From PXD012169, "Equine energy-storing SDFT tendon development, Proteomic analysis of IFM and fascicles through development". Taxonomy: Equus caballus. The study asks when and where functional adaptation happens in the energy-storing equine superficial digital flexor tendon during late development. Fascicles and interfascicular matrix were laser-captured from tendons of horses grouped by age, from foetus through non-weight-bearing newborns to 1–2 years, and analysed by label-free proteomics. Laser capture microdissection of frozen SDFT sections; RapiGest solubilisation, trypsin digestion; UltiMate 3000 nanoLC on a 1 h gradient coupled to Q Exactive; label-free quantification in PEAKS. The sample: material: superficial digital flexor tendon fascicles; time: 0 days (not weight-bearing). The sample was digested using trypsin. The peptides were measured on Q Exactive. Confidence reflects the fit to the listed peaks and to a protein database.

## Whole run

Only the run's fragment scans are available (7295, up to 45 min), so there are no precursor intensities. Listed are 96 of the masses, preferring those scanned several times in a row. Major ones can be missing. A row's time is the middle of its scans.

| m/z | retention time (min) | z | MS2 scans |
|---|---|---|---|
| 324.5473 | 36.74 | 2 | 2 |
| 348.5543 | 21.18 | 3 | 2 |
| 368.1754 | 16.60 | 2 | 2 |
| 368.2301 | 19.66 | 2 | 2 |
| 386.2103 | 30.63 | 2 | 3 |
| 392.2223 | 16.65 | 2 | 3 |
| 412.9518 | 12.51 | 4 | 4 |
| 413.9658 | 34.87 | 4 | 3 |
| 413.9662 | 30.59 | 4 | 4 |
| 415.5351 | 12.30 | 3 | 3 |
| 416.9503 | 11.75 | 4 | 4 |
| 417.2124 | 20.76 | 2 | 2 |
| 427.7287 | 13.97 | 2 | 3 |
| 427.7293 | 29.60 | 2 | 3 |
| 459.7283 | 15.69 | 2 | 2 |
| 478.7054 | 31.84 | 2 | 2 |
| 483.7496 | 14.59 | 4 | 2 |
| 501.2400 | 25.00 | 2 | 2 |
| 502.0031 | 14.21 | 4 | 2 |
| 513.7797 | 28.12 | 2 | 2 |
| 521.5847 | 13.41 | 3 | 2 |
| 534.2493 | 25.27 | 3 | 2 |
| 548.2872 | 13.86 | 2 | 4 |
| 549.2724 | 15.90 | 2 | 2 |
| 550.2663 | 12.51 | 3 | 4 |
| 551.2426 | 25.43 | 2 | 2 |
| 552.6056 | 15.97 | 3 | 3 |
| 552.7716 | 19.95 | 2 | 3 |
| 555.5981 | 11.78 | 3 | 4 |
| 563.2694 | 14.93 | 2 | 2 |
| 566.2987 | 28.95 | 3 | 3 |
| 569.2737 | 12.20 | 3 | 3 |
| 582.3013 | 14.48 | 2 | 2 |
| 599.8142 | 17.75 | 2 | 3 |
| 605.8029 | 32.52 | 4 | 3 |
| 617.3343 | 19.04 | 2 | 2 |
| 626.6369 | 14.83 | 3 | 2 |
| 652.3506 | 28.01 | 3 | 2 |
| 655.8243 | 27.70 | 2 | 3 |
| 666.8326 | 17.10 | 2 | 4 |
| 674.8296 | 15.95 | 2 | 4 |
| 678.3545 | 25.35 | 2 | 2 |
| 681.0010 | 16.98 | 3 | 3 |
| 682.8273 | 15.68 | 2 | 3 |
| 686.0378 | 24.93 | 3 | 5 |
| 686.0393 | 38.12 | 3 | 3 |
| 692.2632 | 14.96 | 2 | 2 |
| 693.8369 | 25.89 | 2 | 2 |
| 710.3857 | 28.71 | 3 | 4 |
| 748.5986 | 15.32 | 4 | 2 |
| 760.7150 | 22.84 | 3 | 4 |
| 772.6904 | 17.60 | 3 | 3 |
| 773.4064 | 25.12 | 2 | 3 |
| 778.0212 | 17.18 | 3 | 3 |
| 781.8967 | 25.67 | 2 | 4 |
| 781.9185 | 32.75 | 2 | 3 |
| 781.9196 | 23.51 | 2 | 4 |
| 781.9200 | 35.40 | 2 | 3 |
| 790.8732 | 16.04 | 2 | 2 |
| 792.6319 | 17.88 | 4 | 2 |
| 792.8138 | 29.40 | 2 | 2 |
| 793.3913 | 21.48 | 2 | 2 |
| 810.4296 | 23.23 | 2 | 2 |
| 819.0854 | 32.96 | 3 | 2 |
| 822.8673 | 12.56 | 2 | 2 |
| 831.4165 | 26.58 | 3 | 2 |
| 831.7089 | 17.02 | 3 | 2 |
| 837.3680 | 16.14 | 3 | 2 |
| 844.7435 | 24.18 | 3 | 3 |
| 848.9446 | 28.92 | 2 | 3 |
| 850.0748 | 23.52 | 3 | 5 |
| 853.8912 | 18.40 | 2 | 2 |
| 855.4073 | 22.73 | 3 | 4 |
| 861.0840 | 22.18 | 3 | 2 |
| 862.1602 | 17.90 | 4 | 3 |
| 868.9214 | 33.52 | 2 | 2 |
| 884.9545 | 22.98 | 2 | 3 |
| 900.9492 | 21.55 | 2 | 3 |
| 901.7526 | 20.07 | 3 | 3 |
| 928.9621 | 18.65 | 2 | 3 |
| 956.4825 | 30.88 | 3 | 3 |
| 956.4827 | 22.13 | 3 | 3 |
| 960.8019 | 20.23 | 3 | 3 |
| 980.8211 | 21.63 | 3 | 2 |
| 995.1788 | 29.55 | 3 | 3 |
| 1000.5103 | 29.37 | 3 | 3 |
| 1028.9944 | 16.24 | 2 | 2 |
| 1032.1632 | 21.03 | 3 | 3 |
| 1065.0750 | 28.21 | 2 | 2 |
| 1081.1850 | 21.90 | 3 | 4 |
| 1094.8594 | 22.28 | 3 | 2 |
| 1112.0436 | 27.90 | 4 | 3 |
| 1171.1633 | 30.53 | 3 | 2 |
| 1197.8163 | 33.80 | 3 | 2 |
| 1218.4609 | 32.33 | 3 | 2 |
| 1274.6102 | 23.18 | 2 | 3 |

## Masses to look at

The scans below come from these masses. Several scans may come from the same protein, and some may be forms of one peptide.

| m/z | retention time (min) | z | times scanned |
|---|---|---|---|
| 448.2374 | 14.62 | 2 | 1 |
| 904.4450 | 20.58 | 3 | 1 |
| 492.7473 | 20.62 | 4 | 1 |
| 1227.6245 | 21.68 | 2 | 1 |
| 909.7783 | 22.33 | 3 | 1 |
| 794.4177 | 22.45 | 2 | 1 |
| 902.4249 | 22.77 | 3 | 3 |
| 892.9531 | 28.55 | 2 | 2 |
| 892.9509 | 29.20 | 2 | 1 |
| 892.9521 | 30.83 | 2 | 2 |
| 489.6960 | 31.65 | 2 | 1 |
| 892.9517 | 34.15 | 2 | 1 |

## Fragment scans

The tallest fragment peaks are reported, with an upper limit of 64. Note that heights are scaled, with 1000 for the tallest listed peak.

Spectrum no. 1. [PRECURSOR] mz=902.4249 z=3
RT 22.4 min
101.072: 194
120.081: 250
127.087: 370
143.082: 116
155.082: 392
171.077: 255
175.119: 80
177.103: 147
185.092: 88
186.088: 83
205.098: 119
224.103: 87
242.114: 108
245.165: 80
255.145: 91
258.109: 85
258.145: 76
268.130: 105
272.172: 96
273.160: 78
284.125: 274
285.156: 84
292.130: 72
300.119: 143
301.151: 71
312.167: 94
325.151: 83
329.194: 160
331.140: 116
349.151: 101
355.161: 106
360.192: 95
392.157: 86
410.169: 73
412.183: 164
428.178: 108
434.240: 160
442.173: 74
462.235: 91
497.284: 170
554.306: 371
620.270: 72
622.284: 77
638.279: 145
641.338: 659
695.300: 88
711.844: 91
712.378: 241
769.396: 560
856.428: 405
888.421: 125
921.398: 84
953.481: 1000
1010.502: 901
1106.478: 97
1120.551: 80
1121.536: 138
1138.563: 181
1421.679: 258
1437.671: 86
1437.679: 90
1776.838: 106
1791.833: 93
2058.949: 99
Interpreted peaks:
101.072 → imm. Q
120.081 → imm. F
127.087 → internal GP-CO
143.082 → internal GP(ox)-CO
155.082 → internal GP
171.077 → internal GP(ox)
175.119 → y(1)
177.103 → a(2)
185.092 → internal SP
186.088 → internal QG
205.098 → b(2)
224.103 → internal GSP-H2O
242.114 → internal GSP
255.145 → y(2)-NH3
258.109 → internal EQ
258.145 → internal SGL
268.130 → internal P(ox)GP
272.172 → y(2)
284.125 → internal GP(ox)P(ox)
292.130 → b(3)
312.167 → y(3)-NH3
325.151 → internal GPP(ox)G
329.194 → y(3)
331.140 → b(4)-H2O
349.151 → b(4)
355.161 → internal PP(ox)GS
412.183 → internal QGP(ox)P(ox)
434.240 → a(5)
462.235 → b(5)
497.284 → y(5)
554.306 → y(6)
641.338 → y(7)
712.378 → y(8)
769.396 → y(9)
856.428 → y(10)
888.421 → y(20)²⁺
953.481 → y(11)
1010.502 → y(12)
1120.551 → y(13)-H2O
1121.536 → y(13)-NH3
1138.563 → y(13)
1421.679 → y(16)
2058.949 → y(23)
Best candidate: GFSGLQGP(ox)P(ox)GPP(ox)GSPGEQGPSGASGPAGPR, probability 35% or GFSGLQGPP(ox)GPP(ox)GSP(ox)GEQGPSGASGPAGPR, probability 15% or GFSGLQGP(ox)P(ox)GPPGSP(ox)GEQGPSGASGPAGPR, probability 15%
Positional isomers that this scan does not fully resolve.

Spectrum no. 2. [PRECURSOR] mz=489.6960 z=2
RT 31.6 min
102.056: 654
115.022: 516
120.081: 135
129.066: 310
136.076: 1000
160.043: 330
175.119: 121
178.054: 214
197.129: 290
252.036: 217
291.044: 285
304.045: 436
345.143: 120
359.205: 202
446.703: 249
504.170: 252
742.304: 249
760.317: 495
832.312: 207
Interpreted peaks: no ion series assigned
Best candidate: no peptide assigned

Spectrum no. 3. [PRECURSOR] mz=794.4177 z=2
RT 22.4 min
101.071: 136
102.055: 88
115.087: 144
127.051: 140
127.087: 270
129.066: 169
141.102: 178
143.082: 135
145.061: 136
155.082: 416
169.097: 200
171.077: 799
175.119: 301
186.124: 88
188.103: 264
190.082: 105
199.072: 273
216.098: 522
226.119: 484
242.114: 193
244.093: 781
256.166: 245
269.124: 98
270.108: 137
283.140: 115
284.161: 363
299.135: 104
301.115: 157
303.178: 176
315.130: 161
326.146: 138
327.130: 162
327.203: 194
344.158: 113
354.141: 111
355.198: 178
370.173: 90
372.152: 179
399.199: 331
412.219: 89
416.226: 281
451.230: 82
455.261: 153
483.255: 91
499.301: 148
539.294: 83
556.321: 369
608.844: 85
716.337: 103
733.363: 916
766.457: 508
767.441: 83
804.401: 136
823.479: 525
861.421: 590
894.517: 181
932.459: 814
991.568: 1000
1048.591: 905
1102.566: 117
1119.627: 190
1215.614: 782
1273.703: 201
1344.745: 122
Interpreted peaks:
102.055 → imm. E
175.119 → y(1)
216.098 → a(2)
226.119 → internal AGP
244.093 → b(2)
283.140 → internal GPAG
303.178 → y(3)
315.130 → b(3)
344.158 → a(4)
354.141 → b(4)-H2O
372.152 → b(4)
451.230 → internal PAGPAG
499.301 → y(5)
539.294 → y(6)-NH3
556.321 → y(6)
608.844 → y(14)²⁺
766.457 → y(8)
823.479 → y(9)
894.517 → y(10)
991.568 → y(11)
1048.591 → y(12)
1119.627 → y(13)
1273.703 → y(15)
1344.745 → y(16)
Best candidate: (cam)-GEAGPAGPAGPIGPVGAR, probability 65%

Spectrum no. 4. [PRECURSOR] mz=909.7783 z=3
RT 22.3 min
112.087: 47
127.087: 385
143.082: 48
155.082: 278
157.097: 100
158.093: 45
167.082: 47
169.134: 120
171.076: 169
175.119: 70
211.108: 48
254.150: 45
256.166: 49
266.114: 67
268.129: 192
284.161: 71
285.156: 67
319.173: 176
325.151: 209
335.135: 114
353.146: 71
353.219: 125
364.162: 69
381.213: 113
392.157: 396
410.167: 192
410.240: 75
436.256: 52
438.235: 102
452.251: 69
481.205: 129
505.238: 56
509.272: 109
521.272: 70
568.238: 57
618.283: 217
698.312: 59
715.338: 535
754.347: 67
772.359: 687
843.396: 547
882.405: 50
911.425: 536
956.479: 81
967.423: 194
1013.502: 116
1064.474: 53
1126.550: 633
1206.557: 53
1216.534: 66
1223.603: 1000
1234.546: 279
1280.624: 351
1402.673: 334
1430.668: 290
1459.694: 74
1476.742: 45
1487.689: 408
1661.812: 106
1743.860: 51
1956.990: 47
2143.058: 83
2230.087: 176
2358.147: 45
Interpreted peaks:
112.087 → imm. R-NH3
127.087 → internal GP-CO
143.082 → internal P(ox)G-CO
155.082 → internal GP
157.097 → internal VG
158.093 → a(2)
171.076 → internal P(ox)G
175.119 → y(1)
211.108 → internal PP(ox)
254.150 → internal GPV
266.114 → b(3)-NH3
268.129 → internal GPP(ox)
284.161 → internal P(ox)GL
319.173 → y(3)
325.151 → internal GPP(ox)G
353.146 → b(4)-NH3
381.213 → internal PP(ox)GL
410.167 → b(5)-NH3
452.251 → internal PP(ox)GLA
481.205 → b(6)-NH3
505.238 → y(5)
509.272 → internal PP(ox)GLAG
521.272 → internal PP(ox)GPVG
568.238 → b(7)-NH3
618.283 → y(6)
698.312 → y(7)-NH3
715.338 → y(7)
754.347 → y(8)-H2O
772.359 → y(8)
843.396 → y(9)
956.479 → y(10)
967.423 → b(11)-NH3
1013.502 → y(11)
1064.474 → b(12)-NH3
1126.550 → y(12)
1223.603 → y(13)
1234.546 → b(14)-NH3
1280.624 → y(14)
1430.668 → b(16)-NH3
1476.742 → y(16)
1487.689 → b(17)-NH3
1743.860 → y(19)
1956.990 → y(21)
2143.058 → y(23)
2230.087 → y(24)
2358.147 → y(26)
Best candidate: QGPSGASGERGPP(ox)GPVGPP(ox)GLAGPP(ox)GESGR, probability 70%

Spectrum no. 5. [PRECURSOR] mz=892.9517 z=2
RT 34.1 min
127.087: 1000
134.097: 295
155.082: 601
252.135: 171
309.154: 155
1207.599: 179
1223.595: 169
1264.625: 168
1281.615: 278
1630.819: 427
Interpreted peaks:
127.087 → a(2)
155.082 → b(2)
252.135 → internal GPP
309.154 → internal GPPG
1207.599 → y(13)
1264.625 → y(14)
1630.819 → y(18)
Best candidate: GPP(ox)GPVGPP(ox)GLAGPPGESGR, probability 10% or GPP(ox)GPVGPPGLAGPP(ox)GESGR, probability 10% or GPPGP(ox)VGPP(ox)GLAGPPGESGR, probability 10% or GPPGP(ox)VGPPGLAGPP(ox)GESGR, probability 10%
Positional isomers that this scan does not fully resolve.

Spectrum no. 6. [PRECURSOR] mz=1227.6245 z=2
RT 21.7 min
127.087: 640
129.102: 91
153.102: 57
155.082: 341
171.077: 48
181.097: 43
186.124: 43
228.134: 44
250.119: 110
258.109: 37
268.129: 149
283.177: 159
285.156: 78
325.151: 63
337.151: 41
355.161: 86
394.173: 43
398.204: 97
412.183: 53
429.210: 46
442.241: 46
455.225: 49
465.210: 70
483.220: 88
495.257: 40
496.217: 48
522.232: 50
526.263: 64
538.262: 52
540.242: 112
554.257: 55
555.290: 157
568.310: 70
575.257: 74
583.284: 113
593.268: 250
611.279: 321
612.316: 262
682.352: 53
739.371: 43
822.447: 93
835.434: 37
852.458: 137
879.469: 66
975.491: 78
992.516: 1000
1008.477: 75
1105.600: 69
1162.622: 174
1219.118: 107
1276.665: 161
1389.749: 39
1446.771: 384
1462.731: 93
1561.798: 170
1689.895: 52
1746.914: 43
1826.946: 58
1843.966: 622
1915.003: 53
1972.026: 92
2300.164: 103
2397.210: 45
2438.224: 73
Interpreted peaks:
127.087 → a(2)
155.082 → b(2)
171.077 → internal P(ox)G
186.124 → internal GK
228.134 → internal LN
250.119 → b(3)-H2O
258.109 → internal P(ox)GS
268.129 → b(3)
283.177 → internal PGK
285.156 → internal GLN
325.151 → b(4)
355.161 → internal PP(ox)GS
394.173 → b(5)-H2O
398.204 → internal PGKD
412.183 → b(5)
442.241 → y(4)
455.225 → a(6)
465.210 → b(6)-H2O
483.220 → b(6)
522.232 → b(7)-H2O
538.262 → y(5)-NH3
540.242 → b(7)
555.290 → y(5)
568.310 → internal PGKDGL
583.284 → a(8)
593.268 → b(8)-H2O
611.279 → b(8)
612.316 → y(6)
822.447 → y(8)
879.469 → y(9)
975.491 → y(10)-NH3
992.516 → y(10)
1008.477 → b(12)
1105.600 → y(11)
1162.622 → y(12)
1219.118 → prec-NH3²⁺
1276.665 → y(13)
1389.749 → y(14)
1446.771 → y(15)
1462.731 → b(17)
1561.798 → y(16)
1689.895 → y(17)
1746.914 → y(18)
1826.946 → y(19)-NH3
1843.966 → y(19)
1915.003 → y(20)
1972.026 → y(21)
2300.164 → y(25)
2397.210 → y(26)
Best candidate: GPP(ox)GSAGAPGKDGLNGLP(ox)GPIGP(ox)P(ox)GPR, probability 65%

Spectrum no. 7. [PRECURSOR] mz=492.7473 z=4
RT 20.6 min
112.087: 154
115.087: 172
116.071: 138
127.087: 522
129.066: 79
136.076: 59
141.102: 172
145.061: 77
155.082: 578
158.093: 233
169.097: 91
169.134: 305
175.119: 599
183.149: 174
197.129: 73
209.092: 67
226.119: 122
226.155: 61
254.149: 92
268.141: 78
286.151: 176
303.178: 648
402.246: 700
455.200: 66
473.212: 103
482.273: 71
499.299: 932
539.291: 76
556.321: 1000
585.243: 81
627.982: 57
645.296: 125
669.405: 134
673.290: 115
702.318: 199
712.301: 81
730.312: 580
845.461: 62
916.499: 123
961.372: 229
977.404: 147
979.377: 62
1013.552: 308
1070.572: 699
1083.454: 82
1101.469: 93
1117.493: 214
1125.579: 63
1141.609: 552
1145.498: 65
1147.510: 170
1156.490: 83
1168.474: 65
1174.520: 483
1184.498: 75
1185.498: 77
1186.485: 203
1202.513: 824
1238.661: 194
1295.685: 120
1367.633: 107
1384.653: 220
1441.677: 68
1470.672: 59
Interpreted peaks: no ion series assigned
Best candidate: no reliable match

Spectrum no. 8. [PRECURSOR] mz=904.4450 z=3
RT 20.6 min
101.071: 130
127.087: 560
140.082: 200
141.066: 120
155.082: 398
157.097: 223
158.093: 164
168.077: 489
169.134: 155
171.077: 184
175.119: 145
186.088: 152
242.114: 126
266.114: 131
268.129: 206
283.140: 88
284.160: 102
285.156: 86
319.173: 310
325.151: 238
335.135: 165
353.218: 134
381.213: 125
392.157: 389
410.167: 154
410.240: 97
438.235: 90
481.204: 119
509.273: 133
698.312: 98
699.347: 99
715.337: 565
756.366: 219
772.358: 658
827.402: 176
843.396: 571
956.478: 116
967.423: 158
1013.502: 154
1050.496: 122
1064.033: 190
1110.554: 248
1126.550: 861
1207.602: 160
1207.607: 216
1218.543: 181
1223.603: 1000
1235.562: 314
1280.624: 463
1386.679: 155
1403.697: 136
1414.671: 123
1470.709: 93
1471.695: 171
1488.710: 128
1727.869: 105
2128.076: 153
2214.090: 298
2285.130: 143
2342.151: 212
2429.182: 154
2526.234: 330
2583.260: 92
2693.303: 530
Interpreted peaks:
101.071 → a(1)
127.087 → internal GP-CO
155.082 → internal GP
157.097 → internal VG
158.093 → a(2)
168.077 → b(2)-H2O
171.077 → internal P(ox)G
175.119 → y(1)
186.088 → b(2)
242.114 → internal GPS
266.114 → b(3)-NH3
268.129 → internal GPP(ox)
283.140 → b(3)
284.160 → internal P(ox)GL
319.173 → y(3)
325.151 → internal GPP(ox)G
381.213 → internal PP(ox)GL
410.167 → b(5)-NH3
481.204 → b(6)-NH3
509.273 → internal PP(ox)GLAG
698.312 → y(7)-NH3
715.337 → y(7)
772.358 → y(8)
843.396 → y(9)
956.478 → y(10)
967.423 → b(11)-NH3
1013.502 → y(11)
1064.033 → y(23)²⁺
1126.550 → y(12)
1218.543 → b(14)-NH3
1223.603 → y(13)
1280.624 → y(14)
1414.671 → b(16)-NH3
1470.709 → b(17)-H2O
1471.695 → b(17)-NH3
1488.710 → b(17)
1727.869 → y(19)
2214.090 → y(24)
2285.130 → y(25)
2342.151 → y(26)
2429.182 → y(27)
2526.234 → y(28)
2583.260 → y(29)
Best candidate: QGPSGASGERGPPGPVGPP(ox)GLAGPP(ox)GESGR, probability 70%

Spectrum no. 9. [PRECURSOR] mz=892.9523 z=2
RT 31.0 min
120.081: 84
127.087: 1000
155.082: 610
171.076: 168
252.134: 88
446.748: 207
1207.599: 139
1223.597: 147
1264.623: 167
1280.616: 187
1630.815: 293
Interpreted peaks: no ion series assigned
Best candidate: unknown

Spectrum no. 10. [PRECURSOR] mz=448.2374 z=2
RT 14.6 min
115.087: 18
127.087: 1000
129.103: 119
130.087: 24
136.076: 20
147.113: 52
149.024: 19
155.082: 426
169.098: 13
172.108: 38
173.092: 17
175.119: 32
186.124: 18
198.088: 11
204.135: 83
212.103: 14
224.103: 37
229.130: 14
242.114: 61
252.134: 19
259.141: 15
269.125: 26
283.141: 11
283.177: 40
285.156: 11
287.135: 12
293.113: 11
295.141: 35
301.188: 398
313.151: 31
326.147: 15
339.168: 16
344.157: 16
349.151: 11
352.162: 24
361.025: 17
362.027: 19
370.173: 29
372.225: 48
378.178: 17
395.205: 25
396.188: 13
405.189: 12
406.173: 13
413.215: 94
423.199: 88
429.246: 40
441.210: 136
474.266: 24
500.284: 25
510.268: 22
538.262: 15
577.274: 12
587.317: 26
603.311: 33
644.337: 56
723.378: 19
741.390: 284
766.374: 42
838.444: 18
Interpreted peaks:
127.087 → a(2)
129.103 → y(1)-H2O
130.087 → y(1)-NH3
147.113 → y(1)
155.082 → b(2)
169.098 → internal AP
186.124 → y(2)-H2O
204.135 → y(2)
224.103 → internal PGS-H2O
242.114 → internal PGS
252.134 → b(3)
283.141 → internal GAPG
283.177 → y(3)-H2O
285.156 → y(7)-H2O²⁺
287.135 → internal SAGA
301.188 → y(3)
313.151 → internal PGSA
339.168 → internal PPGS
370.173 → internal PGSAG
372.225 → y(4)
378.178 → b(5)-H2O
396.188 → b(5)
429.246 → y(5)
441.210 → internal PGSAGA
500.284 → y(6)
577.274 → b(8)-H2O
587.317 → y(7)
644.337 → y(8)
723.378 → y(9)-H2O
741.390 → y(9)
838.444 → y(10)
Best candidate: GPPGSAGAPGK, probability 99%

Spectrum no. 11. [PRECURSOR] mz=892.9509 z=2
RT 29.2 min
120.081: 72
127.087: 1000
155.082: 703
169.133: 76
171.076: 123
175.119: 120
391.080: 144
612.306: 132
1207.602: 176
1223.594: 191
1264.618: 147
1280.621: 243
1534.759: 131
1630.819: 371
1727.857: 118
Interpreted peaks:
127.087 → a(2)
155.082 → b(2)
171.076 → internal P(ox)G
175.119 → y(1)
612.306 → y(13)²⁺
1223.594 → y(13)
1280.621 → y(14)
1630.819 → y(18)
1727.857 → y(19)
Best candidate: GPPGPVGPP(ox)GLAGPP(ox)GESGR, probability 30%

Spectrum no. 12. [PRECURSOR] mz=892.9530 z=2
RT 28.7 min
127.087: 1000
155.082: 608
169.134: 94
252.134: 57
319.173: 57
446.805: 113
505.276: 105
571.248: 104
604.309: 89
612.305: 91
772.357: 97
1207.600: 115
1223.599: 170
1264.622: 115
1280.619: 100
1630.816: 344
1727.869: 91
Interpreted peaks:
127.087 → a(2)
155.082 → b(2)
252.134 → b(3)
319.173 → y(3)
505.276 → b(6)
612.305 → y(13)²⁺
772.357 → y(8)
1223.599 → y(13)
1280.619 → y(14)
1630.816 → y(18)
1727.869 → y(19)
Best candidate: GPPGPVGPP(ox)GLAGPP(ox)GESGR, probability 35%

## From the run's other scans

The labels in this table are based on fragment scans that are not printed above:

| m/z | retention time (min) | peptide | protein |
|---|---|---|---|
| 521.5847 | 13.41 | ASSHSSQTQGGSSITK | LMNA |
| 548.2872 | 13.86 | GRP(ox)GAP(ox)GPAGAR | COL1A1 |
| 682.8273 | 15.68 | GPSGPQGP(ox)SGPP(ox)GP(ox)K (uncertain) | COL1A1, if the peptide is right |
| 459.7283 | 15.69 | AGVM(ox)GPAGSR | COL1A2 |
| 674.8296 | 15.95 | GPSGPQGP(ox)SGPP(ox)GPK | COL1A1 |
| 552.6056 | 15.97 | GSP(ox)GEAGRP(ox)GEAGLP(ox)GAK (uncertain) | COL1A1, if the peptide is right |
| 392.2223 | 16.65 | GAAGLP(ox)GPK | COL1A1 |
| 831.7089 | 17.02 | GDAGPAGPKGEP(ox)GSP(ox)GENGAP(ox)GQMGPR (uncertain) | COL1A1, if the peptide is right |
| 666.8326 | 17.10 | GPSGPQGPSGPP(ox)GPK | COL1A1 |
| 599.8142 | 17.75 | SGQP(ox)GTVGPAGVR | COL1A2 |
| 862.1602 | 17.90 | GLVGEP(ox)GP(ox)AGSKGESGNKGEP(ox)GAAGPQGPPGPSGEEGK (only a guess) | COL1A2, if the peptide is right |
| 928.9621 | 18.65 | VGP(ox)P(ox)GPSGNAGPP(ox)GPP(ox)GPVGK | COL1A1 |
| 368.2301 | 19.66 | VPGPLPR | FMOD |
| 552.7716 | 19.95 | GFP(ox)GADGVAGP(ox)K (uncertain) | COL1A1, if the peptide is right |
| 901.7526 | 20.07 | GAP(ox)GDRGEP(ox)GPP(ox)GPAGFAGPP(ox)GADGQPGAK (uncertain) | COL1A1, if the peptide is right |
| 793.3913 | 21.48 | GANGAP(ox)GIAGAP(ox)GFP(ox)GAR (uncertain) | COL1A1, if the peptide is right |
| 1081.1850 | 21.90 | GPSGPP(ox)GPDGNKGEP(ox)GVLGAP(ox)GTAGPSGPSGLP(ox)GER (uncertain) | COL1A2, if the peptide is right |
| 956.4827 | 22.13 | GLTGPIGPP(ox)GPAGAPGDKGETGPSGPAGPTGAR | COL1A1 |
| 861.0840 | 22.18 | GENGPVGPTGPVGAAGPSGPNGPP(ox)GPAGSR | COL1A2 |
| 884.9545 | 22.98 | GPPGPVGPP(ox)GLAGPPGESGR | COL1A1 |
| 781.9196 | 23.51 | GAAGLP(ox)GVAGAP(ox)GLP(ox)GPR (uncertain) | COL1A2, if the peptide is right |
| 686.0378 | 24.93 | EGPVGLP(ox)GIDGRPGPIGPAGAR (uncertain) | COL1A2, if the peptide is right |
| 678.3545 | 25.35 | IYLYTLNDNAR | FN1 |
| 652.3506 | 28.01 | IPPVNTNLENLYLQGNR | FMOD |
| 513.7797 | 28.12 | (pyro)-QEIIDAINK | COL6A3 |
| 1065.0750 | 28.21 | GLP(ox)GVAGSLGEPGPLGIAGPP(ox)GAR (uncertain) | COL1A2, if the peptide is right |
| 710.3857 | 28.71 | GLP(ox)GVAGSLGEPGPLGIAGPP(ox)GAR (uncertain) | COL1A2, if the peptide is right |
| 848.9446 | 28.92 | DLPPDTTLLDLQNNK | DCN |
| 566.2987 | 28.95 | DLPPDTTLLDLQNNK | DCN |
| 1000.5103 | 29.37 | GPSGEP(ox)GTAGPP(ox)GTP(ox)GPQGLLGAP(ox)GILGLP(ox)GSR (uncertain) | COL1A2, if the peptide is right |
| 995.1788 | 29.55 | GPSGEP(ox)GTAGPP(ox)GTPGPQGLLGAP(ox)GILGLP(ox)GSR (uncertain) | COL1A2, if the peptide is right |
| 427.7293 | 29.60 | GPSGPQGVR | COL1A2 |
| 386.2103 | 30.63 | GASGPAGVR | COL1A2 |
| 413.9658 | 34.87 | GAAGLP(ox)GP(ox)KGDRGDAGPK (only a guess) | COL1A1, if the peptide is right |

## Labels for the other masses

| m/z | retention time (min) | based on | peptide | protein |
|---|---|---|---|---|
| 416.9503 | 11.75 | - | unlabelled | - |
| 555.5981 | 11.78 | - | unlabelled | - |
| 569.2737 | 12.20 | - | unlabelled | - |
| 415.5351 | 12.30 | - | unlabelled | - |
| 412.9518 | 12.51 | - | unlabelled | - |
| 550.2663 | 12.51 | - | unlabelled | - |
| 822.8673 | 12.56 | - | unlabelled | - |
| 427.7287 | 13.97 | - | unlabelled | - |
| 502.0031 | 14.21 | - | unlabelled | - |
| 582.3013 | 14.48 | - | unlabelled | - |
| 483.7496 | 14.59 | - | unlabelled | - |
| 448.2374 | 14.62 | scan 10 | GPPGSAGAPGK | COL1A1 |
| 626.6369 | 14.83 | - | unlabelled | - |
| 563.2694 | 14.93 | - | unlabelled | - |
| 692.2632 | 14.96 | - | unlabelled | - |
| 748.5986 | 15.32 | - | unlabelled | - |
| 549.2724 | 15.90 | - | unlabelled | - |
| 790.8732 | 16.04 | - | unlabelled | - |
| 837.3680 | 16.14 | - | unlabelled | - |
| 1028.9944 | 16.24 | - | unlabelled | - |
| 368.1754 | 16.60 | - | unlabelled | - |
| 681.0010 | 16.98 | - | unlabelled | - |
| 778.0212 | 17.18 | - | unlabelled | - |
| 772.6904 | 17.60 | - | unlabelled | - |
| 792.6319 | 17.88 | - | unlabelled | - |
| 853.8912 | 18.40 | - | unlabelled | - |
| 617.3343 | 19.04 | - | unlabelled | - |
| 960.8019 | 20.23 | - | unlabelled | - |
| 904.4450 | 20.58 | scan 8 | QGPSGASGERGPPGPVGPP(ox)GLAGPP(ox)GESGR (uncertain) | COL1A1, if the peptide is right |
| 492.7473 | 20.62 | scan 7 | unlabelled | - |
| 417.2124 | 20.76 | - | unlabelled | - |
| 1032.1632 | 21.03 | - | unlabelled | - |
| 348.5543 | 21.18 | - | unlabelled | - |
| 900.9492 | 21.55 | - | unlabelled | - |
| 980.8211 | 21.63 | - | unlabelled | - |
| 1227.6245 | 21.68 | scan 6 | GPP(ox)GSAGAPGKDGLNGLP(ox)GPIGP(ox)P(ox)GPR (uncertain) | COL1A1, if the peptide is right |
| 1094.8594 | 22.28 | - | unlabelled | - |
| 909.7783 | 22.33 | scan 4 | QGPSGASGERGPP(ox)GPVGPP(ox)GLAGPP(ox)GESGR (uncertain) | COL1A1, if the peptide is right |
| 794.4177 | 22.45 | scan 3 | (cam)-GEAGPAGPAGPIGPVGAR (uncertain) | COL1A1, if the peptide is right |
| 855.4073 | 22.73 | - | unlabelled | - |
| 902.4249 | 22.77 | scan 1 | GFSGLQGP(ox)P(ox)GPP(ox)GSPGEQGPSGASGPAGPR (only a guess) | COL1A1, if the peptide is right |
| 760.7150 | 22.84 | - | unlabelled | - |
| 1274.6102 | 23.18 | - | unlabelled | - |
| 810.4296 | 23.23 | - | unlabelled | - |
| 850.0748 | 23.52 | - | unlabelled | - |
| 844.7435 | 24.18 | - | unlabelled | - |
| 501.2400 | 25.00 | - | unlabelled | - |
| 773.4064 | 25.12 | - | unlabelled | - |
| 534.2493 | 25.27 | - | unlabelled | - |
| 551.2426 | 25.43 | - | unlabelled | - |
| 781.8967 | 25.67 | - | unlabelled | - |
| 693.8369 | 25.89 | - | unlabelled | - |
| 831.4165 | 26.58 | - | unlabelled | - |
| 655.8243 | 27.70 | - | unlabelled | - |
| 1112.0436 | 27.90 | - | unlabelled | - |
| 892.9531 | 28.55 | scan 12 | GPPGPVGPP(ox)GLAGPP(ox)GESGR (only a guess) | COL1A1, if the peptide is right |
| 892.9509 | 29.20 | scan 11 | GPPGPVGPP(ox)GLAGPP(ox)GESGR (only a guess) | COL1A1, if the peptide is right |
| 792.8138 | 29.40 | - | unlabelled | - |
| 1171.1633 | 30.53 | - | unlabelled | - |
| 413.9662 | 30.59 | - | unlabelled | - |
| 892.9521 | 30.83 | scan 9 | unlabelled | - |
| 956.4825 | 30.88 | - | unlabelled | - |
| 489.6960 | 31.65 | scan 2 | unlabelled | - |
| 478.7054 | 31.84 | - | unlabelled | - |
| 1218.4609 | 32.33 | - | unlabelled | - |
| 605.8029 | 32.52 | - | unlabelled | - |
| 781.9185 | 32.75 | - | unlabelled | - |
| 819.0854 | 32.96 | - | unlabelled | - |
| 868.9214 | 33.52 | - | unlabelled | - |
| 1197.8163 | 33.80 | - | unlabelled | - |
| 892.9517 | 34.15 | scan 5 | GPP(ox)GPVGPP(ox)GLAGPPGESGR (only a guess) | COL1A1, if the peptide is right |
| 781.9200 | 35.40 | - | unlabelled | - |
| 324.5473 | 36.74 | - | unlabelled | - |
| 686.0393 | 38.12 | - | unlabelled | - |